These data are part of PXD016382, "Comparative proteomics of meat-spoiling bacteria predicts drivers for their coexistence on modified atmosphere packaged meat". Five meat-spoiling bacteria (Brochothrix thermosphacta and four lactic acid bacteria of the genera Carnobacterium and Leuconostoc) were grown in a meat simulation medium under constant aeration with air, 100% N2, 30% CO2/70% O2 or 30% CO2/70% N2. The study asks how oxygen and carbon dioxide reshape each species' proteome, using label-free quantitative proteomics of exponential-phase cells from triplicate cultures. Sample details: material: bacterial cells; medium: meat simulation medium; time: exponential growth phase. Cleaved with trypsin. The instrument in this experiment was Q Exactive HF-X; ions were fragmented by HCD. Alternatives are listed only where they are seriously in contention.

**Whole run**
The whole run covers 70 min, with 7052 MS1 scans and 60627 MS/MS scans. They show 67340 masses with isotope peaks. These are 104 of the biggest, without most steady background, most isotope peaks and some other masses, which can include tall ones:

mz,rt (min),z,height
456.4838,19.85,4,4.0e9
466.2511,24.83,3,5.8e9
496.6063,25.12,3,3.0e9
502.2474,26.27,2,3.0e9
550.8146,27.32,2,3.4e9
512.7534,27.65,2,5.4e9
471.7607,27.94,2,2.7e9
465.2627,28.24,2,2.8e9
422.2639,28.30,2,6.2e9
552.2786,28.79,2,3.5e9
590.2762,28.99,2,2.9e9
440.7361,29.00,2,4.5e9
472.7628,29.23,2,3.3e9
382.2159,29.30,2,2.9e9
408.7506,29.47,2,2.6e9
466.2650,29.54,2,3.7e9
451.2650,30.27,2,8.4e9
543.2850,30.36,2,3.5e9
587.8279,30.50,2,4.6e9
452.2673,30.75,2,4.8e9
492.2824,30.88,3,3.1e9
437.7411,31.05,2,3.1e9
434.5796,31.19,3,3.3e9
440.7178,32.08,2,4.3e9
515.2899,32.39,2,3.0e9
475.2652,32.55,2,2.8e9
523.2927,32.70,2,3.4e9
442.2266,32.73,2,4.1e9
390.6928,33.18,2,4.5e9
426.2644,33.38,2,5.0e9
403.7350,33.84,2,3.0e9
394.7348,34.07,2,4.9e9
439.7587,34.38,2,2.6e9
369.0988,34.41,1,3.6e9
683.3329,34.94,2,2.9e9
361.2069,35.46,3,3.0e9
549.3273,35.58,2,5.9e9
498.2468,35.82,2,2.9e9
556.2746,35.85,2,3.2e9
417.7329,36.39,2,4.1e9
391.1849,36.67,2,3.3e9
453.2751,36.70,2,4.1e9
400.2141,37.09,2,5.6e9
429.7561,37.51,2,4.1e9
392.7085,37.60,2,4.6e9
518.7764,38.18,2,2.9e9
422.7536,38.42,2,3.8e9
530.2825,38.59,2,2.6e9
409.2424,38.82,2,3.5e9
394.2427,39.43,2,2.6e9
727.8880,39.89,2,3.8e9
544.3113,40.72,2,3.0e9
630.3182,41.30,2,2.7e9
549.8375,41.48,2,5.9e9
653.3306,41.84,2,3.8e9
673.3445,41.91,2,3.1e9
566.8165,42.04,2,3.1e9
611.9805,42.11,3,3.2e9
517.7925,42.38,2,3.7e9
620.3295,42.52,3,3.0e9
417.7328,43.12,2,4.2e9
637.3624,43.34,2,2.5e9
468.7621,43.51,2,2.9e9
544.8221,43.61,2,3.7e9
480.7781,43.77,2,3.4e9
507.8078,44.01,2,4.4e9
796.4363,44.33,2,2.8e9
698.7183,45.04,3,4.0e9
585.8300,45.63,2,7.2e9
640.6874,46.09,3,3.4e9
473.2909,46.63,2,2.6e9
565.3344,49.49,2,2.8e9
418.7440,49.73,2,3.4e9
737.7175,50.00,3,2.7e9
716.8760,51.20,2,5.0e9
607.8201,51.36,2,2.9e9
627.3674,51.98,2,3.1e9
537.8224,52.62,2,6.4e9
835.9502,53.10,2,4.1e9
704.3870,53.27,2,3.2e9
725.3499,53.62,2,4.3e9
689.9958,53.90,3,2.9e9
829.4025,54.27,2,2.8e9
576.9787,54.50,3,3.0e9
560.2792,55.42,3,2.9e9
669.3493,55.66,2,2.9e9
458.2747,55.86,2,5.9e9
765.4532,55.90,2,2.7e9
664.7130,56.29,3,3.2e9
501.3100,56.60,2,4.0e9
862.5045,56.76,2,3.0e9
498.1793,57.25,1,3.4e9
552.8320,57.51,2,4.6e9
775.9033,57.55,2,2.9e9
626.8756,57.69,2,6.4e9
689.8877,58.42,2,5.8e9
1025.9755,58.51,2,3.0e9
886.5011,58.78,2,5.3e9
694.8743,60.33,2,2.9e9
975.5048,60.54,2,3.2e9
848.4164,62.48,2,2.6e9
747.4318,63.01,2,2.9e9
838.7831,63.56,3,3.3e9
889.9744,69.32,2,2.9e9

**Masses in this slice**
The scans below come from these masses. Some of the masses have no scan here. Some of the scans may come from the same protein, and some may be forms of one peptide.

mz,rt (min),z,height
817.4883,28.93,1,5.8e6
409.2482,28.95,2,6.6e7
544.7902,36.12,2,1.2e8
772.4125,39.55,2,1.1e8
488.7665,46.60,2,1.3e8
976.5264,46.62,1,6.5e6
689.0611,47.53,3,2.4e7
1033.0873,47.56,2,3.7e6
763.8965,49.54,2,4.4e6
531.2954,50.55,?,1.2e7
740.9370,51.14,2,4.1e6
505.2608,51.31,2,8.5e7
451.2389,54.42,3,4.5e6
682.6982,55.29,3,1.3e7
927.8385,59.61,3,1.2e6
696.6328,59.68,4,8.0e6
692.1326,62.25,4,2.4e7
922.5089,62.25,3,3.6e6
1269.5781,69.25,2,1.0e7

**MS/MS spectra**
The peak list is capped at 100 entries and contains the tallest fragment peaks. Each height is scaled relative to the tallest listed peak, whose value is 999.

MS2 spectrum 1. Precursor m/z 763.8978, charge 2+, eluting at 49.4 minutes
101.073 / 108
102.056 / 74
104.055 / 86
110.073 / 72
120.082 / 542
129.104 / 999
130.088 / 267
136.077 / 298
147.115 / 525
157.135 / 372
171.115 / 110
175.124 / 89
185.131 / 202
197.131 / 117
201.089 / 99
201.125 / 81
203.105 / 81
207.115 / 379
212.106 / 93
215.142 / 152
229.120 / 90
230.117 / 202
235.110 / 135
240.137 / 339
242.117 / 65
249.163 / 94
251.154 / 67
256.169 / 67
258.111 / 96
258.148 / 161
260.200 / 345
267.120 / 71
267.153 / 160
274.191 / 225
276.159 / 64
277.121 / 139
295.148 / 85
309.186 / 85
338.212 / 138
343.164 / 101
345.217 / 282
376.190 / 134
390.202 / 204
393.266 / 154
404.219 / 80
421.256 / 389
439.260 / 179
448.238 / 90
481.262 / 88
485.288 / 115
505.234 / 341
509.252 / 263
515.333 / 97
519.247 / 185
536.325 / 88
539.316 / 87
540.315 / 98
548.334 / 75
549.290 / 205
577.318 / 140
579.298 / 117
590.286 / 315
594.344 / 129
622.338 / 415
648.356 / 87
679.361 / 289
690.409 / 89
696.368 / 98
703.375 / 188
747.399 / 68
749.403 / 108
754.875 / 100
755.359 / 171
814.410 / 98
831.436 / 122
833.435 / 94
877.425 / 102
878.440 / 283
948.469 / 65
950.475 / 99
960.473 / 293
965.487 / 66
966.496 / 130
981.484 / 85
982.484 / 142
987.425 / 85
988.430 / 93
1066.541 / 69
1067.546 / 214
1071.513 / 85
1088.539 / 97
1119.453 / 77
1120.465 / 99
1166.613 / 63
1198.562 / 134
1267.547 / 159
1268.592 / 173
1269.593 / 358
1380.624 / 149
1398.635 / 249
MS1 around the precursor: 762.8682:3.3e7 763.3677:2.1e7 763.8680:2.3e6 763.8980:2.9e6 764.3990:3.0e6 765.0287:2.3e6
Fragment annotation:
ion	m/z
immonium Q	101.073
immonium E	102.056
y1-H2O	129.104
y1-NH3	130.088
y1	147.115
a2	197.131
b2-H2O	207.115
y2-H2O	258.148
y2	276.159
b3	338.212
y3	390.202
b4-H2O	421.256
b4	439.260
y4	519.247
y5	590.286
b6	696.368
y6	703.375
y7-NH3	814.410
y7	831.436
y8	960.473
y9-NH3	1071.513
y9	1088.539
Match: (pyro)-QLLTQEQLAENEK
Probability correct: 0.99
Other possibilities: none in contention
From: Tyrosine--tRNA ligase (tyrS, A0AB35FZJ7)

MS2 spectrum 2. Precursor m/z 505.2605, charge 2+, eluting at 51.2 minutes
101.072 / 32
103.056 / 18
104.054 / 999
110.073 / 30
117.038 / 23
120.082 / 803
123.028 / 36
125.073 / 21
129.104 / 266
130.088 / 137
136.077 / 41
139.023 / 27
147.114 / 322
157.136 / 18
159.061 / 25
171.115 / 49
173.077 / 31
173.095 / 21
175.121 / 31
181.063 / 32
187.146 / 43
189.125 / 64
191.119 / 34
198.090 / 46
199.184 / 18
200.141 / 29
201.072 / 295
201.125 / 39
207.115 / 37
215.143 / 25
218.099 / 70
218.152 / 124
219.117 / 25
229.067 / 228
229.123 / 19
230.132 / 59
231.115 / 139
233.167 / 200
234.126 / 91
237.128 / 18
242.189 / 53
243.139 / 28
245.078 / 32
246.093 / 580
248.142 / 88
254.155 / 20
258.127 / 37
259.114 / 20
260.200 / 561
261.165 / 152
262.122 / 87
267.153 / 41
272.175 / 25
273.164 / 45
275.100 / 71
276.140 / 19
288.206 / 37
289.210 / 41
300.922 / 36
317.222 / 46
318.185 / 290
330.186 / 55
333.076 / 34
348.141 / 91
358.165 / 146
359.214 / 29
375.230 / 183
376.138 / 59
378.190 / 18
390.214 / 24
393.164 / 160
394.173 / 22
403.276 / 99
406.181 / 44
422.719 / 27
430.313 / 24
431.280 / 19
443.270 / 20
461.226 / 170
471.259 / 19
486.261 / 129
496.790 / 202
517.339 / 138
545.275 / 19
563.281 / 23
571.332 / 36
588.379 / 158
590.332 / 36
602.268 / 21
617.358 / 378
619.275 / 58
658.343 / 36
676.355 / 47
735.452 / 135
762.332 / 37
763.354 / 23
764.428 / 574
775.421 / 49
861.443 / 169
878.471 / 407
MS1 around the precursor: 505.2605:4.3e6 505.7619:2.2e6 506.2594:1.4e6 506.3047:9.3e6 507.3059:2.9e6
Fragment annotation:
ion	m/z
immonium M	104.054
immonium F	120.082
y1-H2O	129.104
y1-NH3	130.088
y1	147.114
DL-CO internal	201.125
IE-CO internal	215.143
a2	218.099
b2-NH3	229.067
DL internal	229.123
FI-CO internal	233.167
NF-CO internal	234.126
y2-H2O	242.189
IE internal	243.139
ED internal	245.078
b2	246.093
y2	260.200
FI internal	261.165
NF internal	262.122
IED internal	358.165
y3	375.230
b3-NH3	376.138
b3	393.164
y4-H2O	486.261
y5	617.358
y6	764.428
y7-NH3	861.443
y7	878.471
Match: MNFIEDLK
Probability correct: 0.99
Other possibilities: none in contention
From: Tyrosine--tRNA ligase (tyrS, A0AB35FZJ7)

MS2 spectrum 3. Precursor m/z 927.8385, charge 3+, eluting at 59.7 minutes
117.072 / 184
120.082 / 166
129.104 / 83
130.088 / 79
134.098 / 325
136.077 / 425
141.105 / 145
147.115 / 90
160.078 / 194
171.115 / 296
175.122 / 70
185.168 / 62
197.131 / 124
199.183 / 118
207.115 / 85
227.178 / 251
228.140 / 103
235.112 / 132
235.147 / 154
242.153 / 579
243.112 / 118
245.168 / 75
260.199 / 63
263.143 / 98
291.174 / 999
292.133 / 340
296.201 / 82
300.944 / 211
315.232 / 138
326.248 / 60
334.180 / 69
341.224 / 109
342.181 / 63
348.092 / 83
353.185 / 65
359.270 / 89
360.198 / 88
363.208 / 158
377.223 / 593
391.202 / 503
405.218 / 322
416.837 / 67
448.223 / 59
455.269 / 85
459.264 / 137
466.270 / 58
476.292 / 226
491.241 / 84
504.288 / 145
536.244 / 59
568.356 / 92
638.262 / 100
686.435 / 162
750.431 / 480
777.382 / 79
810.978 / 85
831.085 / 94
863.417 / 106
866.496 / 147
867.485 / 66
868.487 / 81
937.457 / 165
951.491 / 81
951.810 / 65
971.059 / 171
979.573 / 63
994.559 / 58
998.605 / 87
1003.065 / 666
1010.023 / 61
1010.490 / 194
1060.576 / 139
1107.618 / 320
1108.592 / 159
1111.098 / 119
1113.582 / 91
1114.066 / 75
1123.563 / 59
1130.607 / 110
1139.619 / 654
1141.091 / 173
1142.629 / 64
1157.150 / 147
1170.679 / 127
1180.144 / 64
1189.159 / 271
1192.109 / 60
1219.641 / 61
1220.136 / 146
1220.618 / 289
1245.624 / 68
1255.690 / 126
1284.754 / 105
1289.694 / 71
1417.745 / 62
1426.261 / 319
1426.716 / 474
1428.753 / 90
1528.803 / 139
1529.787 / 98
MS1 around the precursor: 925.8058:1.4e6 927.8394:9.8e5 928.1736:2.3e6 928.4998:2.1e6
Fragment annotation:
ion	m/z
immonium F	120.082
y1-H2O	129.104
y1-NH3	130.088
immonium Y	136.077
y1	147.115
b2	171.115
b3	242.153
y2	260.199
GAY internal	292.133
AYV internal	334.180
y3	359.270
M(ox)VL internal	360.198
a4	377.223
GAYV internal	391.202
b4	405.218
a5	476.292
PFM(ox)V internal	491.241
b5	504.288
y6-CH4SO	686.435
y6	750.431
b8	777.382
y14 2+	810.978
y15 2+	868.487
y18-CH4SO 2+	971.059
y18-NH3 2+	994.559
y18 2+	1003.065
y19 2+	1060.576
y21-CH4SO 2+	1107.618
y20 2+	1111.098
y21-H2O 2+	1130.607
y21 2+	1139.619
y22-CH4SO 2+	1157.150
y10	1170.679
y22-H2O 2+	1180.144
y22 2+	1189.159
Match: IGAYVGTDPTADSLHLGHLIPFM(ox)VLK
Probability correct: 0.99
Other possibilities: none in contention
From: Tyrosine--tRNA ligase (tyrS, A0AB35FZJ7)

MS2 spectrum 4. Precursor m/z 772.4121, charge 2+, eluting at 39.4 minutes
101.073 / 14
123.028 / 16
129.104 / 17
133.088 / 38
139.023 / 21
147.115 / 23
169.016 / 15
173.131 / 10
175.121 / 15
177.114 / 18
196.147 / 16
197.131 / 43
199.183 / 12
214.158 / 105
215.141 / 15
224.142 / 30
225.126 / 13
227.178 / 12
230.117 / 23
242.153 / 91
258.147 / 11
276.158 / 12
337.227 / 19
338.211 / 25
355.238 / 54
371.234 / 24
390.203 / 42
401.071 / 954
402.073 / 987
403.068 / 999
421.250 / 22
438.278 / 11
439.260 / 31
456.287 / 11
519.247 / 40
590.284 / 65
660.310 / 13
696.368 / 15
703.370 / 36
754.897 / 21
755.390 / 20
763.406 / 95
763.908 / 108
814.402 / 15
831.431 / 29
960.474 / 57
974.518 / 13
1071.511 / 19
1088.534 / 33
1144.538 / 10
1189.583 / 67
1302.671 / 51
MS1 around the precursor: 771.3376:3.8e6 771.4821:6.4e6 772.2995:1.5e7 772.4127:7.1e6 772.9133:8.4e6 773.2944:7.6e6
Compared with scan 1, the neutral mass is about 17.03 Da heavier. The peaks in common include scan 1's y2, y3, y4, y5, y6, y7, y8 and y9. Shifted by that mass: scan 1's b3 to 355.238, b4 to 456.287.
Fragment annotation:
ion	m/z
a1	101.073
y1-H2O	129.104
y1	147.115
a2	214.158
b2-H2O	224.142
b2-NH3	225.126
b2	242.153
y2-H2O	258.147
y2	276.158
b3-H2O	337.227
b3-NH3	338.211
b3	355.238
y3	390.203
b4-H2O	438.278
b4-NH3	439.260
b4	456.287
y4	519.247
y5	590.284
b6-NH3	696.368
y6	703.370
precursor-H2O 2+	763.406
precursor-H2O 2+ M+1	763.908
y7-NH3	814.402
y7	831.431
y8	960.474
y9-NH3	1071.511
y9	1088.534
y10	1189.583
y11	1302.671
Match: QLLTQEQLAENEK
Probability correct: 0.99
Other possibilities: none in contention
From: Tyrosine--tRNA ligase (tyrS, A0AB35FZJ7)

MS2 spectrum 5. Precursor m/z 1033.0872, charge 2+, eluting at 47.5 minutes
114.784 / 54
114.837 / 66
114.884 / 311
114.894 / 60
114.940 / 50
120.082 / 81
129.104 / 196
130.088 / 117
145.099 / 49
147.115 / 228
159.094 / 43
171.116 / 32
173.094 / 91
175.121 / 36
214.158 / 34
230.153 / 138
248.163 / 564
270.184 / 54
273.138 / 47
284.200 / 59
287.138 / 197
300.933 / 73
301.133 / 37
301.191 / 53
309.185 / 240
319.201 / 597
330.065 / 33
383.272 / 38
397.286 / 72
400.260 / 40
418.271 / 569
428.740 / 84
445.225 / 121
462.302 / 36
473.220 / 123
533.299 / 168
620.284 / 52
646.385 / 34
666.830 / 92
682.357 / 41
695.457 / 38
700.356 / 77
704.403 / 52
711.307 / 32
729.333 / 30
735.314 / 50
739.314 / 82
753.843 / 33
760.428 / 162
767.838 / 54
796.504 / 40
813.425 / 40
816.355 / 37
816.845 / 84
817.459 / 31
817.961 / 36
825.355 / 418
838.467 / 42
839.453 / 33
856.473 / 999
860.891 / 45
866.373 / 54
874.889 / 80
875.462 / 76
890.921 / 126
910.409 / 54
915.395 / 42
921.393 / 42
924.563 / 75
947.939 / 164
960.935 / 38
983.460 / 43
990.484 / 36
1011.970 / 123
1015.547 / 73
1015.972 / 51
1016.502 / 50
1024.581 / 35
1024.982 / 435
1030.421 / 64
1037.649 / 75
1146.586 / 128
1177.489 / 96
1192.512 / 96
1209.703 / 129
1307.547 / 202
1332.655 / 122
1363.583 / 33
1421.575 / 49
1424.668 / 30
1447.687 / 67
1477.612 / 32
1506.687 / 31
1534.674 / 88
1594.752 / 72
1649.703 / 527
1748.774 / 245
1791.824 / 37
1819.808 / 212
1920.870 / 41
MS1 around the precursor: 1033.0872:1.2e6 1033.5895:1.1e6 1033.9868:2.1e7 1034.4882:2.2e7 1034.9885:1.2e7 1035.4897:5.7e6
Fragment annotation:
ion	m/z
b2	171.116
y1	175.121
b3	284.200
y2-NH3	287.138
b4	397.286
b8	695.457
b9	796.504
y7-H2O	838.467
y7-NH3	839.453
y7	856.473
b11	924.563
precursor-NH3 2+	1024.581
b12	1037.649
b14	1209.703
Match: AVIIIGGATGAIGDPRPTTER
Probability correct: 0.90
Other possibilities: none in contention
From: Tyrosine--tRNA ligase (tyrS, A0AB35FZJ7)

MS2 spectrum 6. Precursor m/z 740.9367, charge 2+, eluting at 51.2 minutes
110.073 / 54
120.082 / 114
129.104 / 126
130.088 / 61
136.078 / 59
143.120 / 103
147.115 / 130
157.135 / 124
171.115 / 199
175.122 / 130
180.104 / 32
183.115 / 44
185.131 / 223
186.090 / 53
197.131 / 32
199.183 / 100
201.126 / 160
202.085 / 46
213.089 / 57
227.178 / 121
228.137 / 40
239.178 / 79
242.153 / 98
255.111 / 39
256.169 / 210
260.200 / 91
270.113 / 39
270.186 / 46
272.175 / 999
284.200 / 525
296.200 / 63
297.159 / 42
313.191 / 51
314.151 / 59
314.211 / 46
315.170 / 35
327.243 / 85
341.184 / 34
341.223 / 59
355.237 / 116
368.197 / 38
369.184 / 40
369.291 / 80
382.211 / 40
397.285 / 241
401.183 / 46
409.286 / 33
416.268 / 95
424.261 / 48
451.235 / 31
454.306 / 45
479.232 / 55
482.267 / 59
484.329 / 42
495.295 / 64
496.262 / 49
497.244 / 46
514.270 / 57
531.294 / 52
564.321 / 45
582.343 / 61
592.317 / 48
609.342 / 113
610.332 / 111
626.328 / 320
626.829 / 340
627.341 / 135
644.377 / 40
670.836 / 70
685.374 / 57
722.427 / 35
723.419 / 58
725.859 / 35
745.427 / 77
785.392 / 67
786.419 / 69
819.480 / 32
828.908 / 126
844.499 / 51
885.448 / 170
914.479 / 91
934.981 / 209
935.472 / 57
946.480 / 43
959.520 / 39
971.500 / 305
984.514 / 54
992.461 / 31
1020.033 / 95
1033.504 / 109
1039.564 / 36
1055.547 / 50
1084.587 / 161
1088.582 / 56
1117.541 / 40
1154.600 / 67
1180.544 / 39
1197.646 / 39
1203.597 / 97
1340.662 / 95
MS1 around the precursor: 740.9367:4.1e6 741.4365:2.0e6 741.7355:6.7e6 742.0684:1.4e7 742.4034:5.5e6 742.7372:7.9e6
Compared with scan 5, this peptide measures about 584.30 Da lighter. Recurring here: that scan's b2, b3, b4 and y1. Shifted by that mass: that scan's y7 to 272.175 (y2 here).
Fragment annotation:
ion	m/z
a2	143.120
b2	171.115
y1	175.122
GGA internal	186.090
IGG internal	228.137
GAI internal	242.153
GDP internal	270.113
y2	272.175
b3	284.200
IIGG internal	341.223
a4	369.291
b4	397.285
y6-H2O	610.332
y7	685.374
y8	786.419
y10	914.479
y11	971.500
y12	1084.587
Match: AVIIIGGATGAIGDPR
Probability correct: 0.99
Other possibilities: none in contention
From: Tyrosine--tRNA ligase (tyrS, A0AB35FZJ7)

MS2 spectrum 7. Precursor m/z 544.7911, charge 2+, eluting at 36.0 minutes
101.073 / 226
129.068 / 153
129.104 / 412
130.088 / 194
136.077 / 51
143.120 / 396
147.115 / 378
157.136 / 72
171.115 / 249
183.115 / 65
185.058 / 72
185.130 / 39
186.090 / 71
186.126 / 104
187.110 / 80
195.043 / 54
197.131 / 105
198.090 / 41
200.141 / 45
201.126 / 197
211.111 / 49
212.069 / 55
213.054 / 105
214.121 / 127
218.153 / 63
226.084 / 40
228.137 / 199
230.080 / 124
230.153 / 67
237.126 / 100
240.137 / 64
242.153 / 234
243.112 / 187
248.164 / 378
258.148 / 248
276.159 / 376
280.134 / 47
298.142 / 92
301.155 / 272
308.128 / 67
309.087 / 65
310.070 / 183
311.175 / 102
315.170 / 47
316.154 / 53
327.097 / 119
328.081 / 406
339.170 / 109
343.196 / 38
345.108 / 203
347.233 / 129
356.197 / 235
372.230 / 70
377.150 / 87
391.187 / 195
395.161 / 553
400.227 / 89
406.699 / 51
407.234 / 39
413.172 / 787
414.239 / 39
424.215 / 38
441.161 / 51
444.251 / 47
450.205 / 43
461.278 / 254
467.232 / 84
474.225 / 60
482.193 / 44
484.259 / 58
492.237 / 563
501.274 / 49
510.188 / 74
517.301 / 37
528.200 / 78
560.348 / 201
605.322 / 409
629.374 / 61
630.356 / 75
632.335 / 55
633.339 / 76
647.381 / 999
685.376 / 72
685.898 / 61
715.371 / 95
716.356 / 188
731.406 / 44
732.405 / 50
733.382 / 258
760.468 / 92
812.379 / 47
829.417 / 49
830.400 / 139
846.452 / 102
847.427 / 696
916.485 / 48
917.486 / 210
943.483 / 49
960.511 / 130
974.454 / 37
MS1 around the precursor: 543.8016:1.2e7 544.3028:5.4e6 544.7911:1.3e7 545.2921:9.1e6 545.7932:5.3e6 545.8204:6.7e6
Fragment annotation:
ion	m/z
a2	101.073
b2	129.068
y1-H2O	129.104
y1-NH3	130.088
y1	147.115
b3	242.153
y2-H2O	258.148
y2	276.159
b4-NH3	339.170
b4	356.197
y3	391.187
y7 2+	424.215
b5-NH3	467.232
y4-H2O	474.225
b5	484.259
y4	492.237
y5	605.322
y6-H2O	715.371
y6-NH3	716.356
y6	733.382
y7-H2O	829.417
y7-NH3	830.400
y7	847.427
y8-NH3	943.483
y8	960.511
Match: GALNQITDEK
Probability correct: 0.99
Other possibilities: none in contention
From: Tyrosine--tRNA ligase (tyrS, A0AB35FZJ7)

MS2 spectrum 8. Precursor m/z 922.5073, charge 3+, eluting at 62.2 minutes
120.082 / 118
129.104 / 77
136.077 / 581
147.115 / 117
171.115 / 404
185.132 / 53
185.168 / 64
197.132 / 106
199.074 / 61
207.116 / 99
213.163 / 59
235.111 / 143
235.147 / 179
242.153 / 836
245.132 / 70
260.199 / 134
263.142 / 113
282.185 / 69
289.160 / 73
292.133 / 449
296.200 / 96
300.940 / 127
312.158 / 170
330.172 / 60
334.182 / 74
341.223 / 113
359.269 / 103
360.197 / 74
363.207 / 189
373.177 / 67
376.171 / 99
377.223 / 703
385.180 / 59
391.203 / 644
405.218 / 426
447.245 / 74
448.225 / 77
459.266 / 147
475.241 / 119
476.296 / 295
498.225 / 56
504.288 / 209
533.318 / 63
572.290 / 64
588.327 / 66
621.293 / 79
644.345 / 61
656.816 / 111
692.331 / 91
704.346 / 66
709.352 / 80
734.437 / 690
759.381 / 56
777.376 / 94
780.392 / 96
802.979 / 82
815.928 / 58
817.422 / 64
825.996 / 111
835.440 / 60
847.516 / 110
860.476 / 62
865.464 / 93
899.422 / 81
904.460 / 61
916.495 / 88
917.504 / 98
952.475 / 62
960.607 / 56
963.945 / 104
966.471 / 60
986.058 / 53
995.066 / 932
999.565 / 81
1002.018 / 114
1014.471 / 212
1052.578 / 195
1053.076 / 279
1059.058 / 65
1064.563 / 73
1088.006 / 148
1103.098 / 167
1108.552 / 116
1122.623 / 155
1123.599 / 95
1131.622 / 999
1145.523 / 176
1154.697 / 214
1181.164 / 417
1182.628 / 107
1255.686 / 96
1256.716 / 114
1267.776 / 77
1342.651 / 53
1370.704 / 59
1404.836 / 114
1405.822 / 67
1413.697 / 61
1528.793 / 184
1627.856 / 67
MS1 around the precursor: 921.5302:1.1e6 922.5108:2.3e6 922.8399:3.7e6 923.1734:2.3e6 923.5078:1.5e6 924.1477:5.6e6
Relative to scan 3, the neutral mass is about 15.99 Da lighter. Recurring here: scan 3's b2, b3, b4, b5, y1, y2 and y3. Moved by the same mass, divided by the ion's charge: scan 3's y6 to 734.437, y10 to 1154.697, y14 2+ to 802.979, y18 2+ to 995.066, y19 2+ to 1052.578.
Fragment annotation:
ion	m/z
immonium F	120.082
y1-H2O	129.104
immonium Y	136.077
y1	147.115
b2	171.115
VL-CO internal	185.168
AY-CO internal	207.116
VL internal	213.163
AY internal	235.111
YV-CO internal	235.147
b3	242.153
PF internal	245.132
y2	260.199
YV internal	263.142
GAY internal	292.133
AYV internal	334.182
y3	359.269
VGTD internal	373.177
PFM internal	376.171
a4	377.223
GAYV internal	391.203
b4	405.218
PFMV internal	475.241
a5	476.296
b5	504.288
PFMVL internal	588.327
b7-H2O	644.345
y6	734.437
b8-H2O	759.381
y14 2+	802.979
y7	847.516
precursor-H2O 3+	916.495
y8	960.607
y18-H2O 2+	986.058
y18 2+	995.066
y19 2+	1052.578
y19 2+ M+1	1053.076
y20 2+	1103.098
y21 2+	1131.622
y10	1154.697
y11	1267.776
y12	1404.836
Match: IGAYVGTDPTADSLHLGHLIPFMVLK
Probability correct: 0.99
Other possibilities: none in contention
From: Tyrosine--tRNA ligase (tyrS, A0AB35FZJ7)

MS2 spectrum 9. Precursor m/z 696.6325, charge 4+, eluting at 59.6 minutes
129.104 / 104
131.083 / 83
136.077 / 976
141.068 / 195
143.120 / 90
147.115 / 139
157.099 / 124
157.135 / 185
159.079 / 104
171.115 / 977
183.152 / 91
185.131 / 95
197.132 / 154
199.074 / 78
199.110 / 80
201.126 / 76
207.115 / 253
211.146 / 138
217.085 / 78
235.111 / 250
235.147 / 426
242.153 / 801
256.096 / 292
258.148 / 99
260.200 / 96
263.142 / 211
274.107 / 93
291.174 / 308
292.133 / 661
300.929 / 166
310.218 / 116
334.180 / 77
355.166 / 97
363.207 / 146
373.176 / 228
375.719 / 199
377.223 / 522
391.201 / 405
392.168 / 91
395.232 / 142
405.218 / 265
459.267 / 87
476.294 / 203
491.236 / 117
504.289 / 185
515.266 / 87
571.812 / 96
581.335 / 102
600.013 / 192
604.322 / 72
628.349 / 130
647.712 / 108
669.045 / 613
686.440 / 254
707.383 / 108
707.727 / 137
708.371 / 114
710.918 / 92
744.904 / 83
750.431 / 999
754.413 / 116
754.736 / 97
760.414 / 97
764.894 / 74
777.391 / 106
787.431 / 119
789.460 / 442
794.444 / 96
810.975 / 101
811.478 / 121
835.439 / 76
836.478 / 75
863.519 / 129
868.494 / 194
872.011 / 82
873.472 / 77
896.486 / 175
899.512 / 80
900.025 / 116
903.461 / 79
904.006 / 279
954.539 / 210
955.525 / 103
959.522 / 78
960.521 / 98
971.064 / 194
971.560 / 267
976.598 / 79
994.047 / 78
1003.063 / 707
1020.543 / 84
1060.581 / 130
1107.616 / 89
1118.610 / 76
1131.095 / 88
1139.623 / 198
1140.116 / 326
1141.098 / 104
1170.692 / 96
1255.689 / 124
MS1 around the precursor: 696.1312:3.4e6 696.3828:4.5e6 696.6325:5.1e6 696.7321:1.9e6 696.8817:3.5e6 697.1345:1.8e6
Fragment annotation:
ion	m/z
y1-H2O	129.104
GT-CO internal	131.083
immonium Y	136.077
GT-H2O internal	141.068
a2	143.120
y1	147.115
VG internal	157.099
GT internal	159.079
b2	171.115
IP-CO internal	183.152
TD-H2O internal	199.074
PT internal	199.110
SL internal	201.126
AY-CO internal	207.115
IP internal	211.146
TD internal	217.085
AY internal	235.111
YV-CO internal	235.147
b3	242.153
GTD-H2O internal	256.096
VGT internal	258.148
y2	260.200
YV internal	263.142
GTD internal	274.107
GAY internal	292.133
AYV internal	334.180
VGTD internal	373.176
y6 2+	375.719
a4	377.223
GAYV internal	391.201
PFM(ox) internal	392.168
b4	405.218
a5	476.294
PFM(ox)V internal	491.236
b5	504.289
PFM(ox)VL internal	604.322
y18 3+	669.045
y19 3+	707.383
y12 2+	710.918
y6	750.431
b8	777.391
y14 2+	810.975
y14 2+ M+1	811.478
y7	863.519
y15 2+	868.494
y16-CH4SO 2+	872.011
b18 2+	903.461
y16 2+	904.006
y17 2+	954.539
y18-CH4SO 2+	971.064
y18-CH4SO 2+ M+1	971.560
y8	976.598
y18-H2O 2+	994.047
y18 2+	1003.063
y19 2+	1060.581
y21-CH4SO 2+	1107.616
y21-NH3 2+	1131.095
y21 2+	1139.623
y21 2+ M+1	1140.116
y10	1170.692
Match: IGAYVGTDPTADSLHLGHLIPFM(ox)VLK via the M+2 peak
Probability correct: 0.98
Other possibilities: none in contention
From: Tyrosine--tRNA ligase (tyrS, A0AB35FZJ7)

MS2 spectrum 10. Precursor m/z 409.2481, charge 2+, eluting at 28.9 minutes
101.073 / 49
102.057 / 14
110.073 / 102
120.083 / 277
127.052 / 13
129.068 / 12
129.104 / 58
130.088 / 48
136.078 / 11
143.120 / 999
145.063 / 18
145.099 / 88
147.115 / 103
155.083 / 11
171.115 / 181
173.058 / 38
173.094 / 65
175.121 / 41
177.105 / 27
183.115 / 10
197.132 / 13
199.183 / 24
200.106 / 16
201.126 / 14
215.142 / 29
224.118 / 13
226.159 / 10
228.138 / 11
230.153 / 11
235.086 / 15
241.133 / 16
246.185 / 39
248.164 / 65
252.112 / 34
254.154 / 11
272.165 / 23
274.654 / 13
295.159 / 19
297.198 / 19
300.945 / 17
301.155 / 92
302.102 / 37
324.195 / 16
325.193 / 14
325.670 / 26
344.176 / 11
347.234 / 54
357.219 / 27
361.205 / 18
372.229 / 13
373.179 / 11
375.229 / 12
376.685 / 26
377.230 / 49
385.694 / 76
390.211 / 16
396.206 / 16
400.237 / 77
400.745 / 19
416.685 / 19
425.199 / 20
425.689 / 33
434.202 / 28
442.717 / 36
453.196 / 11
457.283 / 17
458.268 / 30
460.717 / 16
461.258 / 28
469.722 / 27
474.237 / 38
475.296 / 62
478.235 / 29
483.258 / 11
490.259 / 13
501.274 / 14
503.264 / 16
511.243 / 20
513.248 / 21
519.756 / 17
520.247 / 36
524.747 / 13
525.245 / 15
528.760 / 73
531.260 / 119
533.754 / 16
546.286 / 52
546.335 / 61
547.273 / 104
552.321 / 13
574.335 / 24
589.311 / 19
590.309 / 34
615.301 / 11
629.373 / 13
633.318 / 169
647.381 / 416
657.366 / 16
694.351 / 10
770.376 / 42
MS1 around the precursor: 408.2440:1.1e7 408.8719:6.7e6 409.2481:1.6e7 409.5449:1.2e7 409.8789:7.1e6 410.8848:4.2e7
Fragment annotation:
ion	m/z
immonium Q	101.073
y1-H2O	129.104
y1-NH3	130.088
a2	143.120
TA-CO internal	145.099
y1	147.115
TA-H2O internal	155.083
b2	171.115
TA internal	173.094
VT-H2O internal	183.115
IT-H2O internal	197.132
AQ internal	200.106
VT internal	201.126
IT internal	215.142
QV internal	228.138
y2-H2O	230.153
y2	248.164
b3-H2O	254.154
b3	272.165
TAQ internal	301.155
y6 2+	324.195
b4-H2O	325.193
y3	347.234
y4-H2O	457.283
y4-NH3	458.268
y4	475.296
y5	546.335
b6-H2O	552.321
y6-H2O	629.373
y6	647.381
Match: GITAQVTK
Probability correct: 0.99
Other possibilities: none in contention
From: Tyrosine--tRNA ligase (tyrS, A0AB35FZJ7)
Another precursor seems to contribute: TRSEGFGDEVK (3+, m/z 408.87): y2 246.185, y3 375.229, b4 474.237, y4 490.259, b5 531.260, y6 694.351

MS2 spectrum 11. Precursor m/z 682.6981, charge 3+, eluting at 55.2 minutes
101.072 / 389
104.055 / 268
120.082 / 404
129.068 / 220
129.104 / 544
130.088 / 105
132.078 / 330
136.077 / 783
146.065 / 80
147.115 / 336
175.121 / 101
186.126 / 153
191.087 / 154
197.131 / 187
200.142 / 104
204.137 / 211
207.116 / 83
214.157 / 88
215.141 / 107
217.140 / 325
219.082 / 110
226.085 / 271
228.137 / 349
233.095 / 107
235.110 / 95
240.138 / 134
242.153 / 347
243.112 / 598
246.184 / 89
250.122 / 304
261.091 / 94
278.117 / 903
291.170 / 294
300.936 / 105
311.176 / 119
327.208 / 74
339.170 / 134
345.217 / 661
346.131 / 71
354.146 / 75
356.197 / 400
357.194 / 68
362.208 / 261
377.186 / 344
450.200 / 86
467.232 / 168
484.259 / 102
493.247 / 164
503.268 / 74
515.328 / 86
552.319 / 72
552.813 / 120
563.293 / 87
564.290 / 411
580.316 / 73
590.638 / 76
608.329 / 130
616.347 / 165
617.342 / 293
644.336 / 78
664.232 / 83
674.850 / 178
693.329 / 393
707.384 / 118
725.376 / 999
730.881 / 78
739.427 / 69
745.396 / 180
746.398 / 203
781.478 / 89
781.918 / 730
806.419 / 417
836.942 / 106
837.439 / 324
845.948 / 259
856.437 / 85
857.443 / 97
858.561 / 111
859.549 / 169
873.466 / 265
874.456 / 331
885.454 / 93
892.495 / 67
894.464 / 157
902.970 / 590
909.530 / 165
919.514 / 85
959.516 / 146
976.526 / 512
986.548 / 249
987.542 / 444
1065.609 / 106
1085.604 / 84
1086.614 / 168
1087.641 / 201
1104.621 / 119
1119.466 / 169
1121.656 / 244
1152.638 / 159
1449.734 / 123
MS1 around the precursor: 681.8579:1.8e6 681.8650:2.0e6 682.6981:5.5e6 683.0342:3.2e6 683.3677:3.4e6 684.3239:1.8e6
Against scan 7, this peptide measures about 957.50 Da heavier. Recurring here: scan 7's b2, b3, b4, b5 and y1. Shifted by that mass, divided by the ion's charge: scan 7's y4 to 1449.734 (y14 here), y7 2+ to 902.970 (y17 2+ here).
Fragment annotation:
ion	m/z
a2	101.072
immonium M	104.055
b2	129.068
y1-H2O	129.104
y1-NH3	130.088
y1	147.115
y2-H2O	186.126
IT-H2O internal	197.131
LN-CO internal	200.142
y2	204.137
a3	214.157
IT internal	215.141
LN internal	228.137
b3	242.153
NQ internal	243.112
y3	291.170
b4-NH3	339.170
TDE internal	346.131
b4	356.197
y4	362.208
b5-NH3	467.232
b5	484.259
y5	493.247
y11 2+	552.813
y6	564.290
b6-NH3	580.316
y12-H2O 2+	608.329
y12 2+	617.342
y13 2+	674.850
y7	693.329
y14 2+	725.376
y15 2+	781.918
y8	806.419
y16-H2O 2+	836.942
y16-NH3 2+	837.439
y16 2+	845.948
y17-NH3 2+	894.464
y17 2+	902.970
y18 2+	959.516
y10	976.526
y11-H2O	1086.614
y11	1104.621
y14	1449.734
Match: GALNQITDEKGLLEAMASGK
Probability correct: 0.99
Other possibilities: none in contention
From: Tyrosine--tRNA ligase (tyrS, A0AB35FZJ7)

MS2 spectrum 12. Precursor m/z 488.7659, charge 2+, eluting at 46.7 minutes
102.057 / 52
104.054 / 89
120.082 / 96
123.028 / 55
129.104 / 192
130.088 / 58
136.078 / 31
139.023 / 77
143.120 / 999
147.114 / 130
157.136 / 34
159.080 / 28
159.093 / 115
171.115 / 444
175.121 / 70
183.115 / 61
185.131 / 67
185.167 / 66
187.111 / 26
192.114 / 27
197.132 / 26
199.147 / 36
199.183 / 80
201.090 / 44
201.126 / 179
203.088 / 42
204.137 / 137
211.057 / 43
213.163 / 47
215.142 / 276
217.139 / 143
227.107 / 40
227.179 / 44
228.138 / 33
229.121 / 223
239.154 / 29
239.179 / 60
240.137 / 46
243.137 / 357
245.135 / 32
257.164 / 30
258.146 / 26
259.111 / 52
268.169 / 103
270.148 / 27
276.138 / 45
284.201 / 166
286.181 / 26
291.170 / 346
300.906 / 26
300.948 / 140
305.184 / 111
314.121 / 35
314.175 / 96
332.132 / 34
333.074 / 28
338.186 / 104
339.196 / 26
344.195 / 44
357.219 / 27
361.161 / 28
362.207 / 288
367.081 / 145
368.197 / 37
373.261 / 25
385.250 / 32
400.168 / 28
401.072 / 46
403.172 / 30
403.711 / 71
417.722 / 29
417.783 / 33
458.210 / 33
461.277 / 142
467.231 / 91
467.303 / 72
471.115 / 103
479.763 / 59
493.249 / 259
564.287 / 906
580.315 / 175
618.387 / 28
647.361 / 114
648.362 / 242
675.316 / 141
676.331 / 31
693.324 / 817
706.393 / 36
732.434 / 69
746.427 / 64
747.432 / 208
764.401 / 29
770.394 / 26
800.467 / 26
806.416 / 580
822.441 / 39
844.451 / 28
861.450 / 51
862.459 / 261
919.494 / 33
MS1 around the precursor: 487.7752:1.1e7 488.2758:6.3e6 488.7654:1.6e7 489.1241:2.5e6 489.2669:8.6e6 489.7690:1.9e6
Compared with scan 11, the neutral mass is about 1069.56 Da lighter. The peaks in common include that scan's y1, y2, y3, y4, y5, y6 and y8.
Fragment annotation:
ion	m/z
immonium E	102.057
immonium M	104.054
y1-H2O	129.104
y1-NH3	130.088
a2	143.120
y1	147.114
AS internal	159.080
b2	171.115
y2-NH3	187.111
LL-CO internal	199.183
EA internal	201.090
AM internal	203.088
y2	204.137
LE-CO internal	215.142
LL internal	227.179
LE internal	243.137
b3	284.201
y3	291.170
EAM-H2O internal	314.121
LEA internal	314.175
EAM internal	332.132
y4-H2O	344.195
AMAS internal	361.161
y4	362.207
EAMA internal	403.172
y8 2+	403.711
precursor-H2O 2+	479.763
y5	493.249
y6	564.287
y7-H2O	675.316
y8	806.416
y9	919.494
Match: GLLEAMASGK
Probability correct: 0.99
Other possibilities: none in contention
From: Tyrosine--tRNA ligase (tyrS, A0AB35FZJ7)
Another precursor seems to contribute: IDVWGVGTK (2+, m/z 487.77): b2 229.121, y3 305.184, y5 461.277, y6 647.361, y7 746.427, y8 861.450

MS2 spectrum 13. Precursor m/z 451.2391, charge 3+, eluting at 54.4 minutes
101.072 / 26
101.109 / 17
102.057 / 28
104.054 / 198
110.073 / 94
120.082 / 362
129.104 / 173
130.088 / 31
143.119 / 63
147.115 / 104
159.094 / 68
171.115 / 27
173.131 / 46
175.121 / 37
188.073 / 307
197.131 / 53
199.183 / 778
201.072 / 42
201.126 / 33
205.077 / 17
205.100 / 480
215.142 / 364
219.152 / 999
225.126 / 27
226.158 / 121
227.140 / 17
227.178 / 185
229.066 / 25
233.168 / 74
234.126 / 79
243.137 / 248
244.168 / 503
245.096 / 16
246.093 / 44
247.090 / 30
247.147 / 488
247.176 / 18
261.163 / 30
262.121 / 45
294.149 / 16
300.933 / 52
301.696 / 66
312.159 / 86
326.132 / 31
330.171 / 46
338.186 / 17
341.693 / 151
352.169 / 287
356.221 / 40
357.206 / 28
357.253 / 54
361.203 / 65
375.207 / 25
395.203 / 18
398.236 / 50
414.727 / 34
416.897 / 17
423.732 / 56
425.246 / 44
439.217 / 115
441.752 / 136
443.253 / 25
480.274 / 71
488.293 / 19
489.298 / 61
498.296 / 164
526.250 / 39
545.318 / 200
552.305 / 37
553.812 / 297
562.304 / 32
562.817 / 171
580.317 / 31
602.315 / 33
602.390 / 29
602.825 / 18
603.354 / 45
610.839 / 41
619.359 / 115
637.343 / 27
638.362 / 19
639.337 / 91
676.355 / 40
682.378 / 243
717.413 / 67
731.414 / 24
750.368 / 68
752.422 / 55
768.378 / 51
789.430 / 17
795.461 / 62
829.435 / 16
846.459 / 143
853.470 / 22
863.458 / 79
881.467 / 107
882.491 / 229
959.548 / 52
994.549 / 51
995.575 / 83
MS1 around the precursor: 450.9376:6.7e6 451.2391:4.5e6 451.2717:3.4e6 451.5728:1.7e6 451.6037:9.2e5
Relative to scan 2, the neutral mass is about 342.19 Da heavier. The peaks in common include scan 2's b2. Shifted by that mass: that scan's y1 to 489.298 (y3 here), y2 to 602.390 (y4 here), y3 to 717.413 (y5 here), y5 to 959.548 (y7 here).
Fragment annotation:
ion	m/z
immonium K	101.109
immonium E	102.057
immonium M	104.054
immonium F	120.082
immonium W	159.094
y1	175.121
b2-NH3	229.066
b2	246.093
y4 2+	301.696
y2	361.203
y6-H2O 2+	414.727
y6 2+	423.732
y7 2+	480.274
y3	489.298
y8 2+	553.812
y9-NH3 2+	602.315
y4	602.390
precursor 2+	676.355
y5	717.413
y6-NH3	829.435
y6	846.459
y7	959.548
Match: MNFIEDLKWR
Probability correct: 0.99
Other possibilities: none in contention
From: Tyrosine--tRNA ligase (tyrS, A0AB35FZJ7)
Another precursor seems to contribute: LLELSIHGMLPK (3+, m/z 450.94): y1 147.115, b2 227.178, y2 244.168, b3 356.221, y3 357.253, y4 488.293, y5 545.318, y6 682.378, y7 795.461, y8 882.491, b9 994.549, y9 995.575

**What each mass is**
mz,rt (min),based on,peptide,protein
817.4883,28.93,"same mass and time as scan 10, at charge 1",GITAQVTK,tyrS
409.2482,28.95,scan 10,GITAQVTK,tyrS
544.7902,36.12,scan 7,GALNQITDEK,tyrS
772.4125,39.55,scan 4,QLLTQEQLAENEK,tyrS
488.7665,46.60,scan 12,GLLEAMASGK,tyrS
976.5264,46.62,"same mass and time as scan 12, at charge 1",GLLEAMASGK,tyrS
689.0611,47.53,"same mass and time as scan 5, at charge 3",AVIIIGGATGAIGDPRPTTER,tyrS
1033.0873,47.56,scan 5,AVIIIGGATGAIGDPRPTTER,tyrS
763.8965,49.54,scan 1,(pyro)-QLLTQEQLAENEK,tyrS
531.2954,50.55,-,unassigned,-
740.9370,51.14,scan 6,AVIIIGGATGAIGDPR,tyrS
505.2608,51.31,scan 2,MNFIEDLK,tyrS
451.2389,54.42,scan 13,MNFIEDLKWR,tyrS
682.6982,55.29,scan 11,GALNQITDEKGLLEAMASGK,tyrS
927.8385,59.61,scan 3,IGAYVGTDPTADSLHLGHLIPFM(ox)VLK,tyrS
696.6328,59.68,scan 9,IGAYVGTDPTADSLHLGHLIPFM(ox)VLK via the M+2 peak,tyrS
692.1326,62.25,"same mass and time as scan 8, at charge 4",IGAYVGTDPTADSLHLGHLIPFMVLK,tyrS
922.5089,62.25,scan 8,IGAYVGTDPTADSLHLGHLIPFMVLK,tyrS
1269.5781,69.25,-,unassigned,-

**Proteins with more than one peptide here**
- Scans 1, 2, 3, 4, 5, 6, 7, 8, 9, 10, 11, 12 and 13: 10 peptides of Tyrosine--tRNA ligase (tyrS, A0AB35FZJ7). These scans cover residues 1-56 and 65-106 of its 415 residues.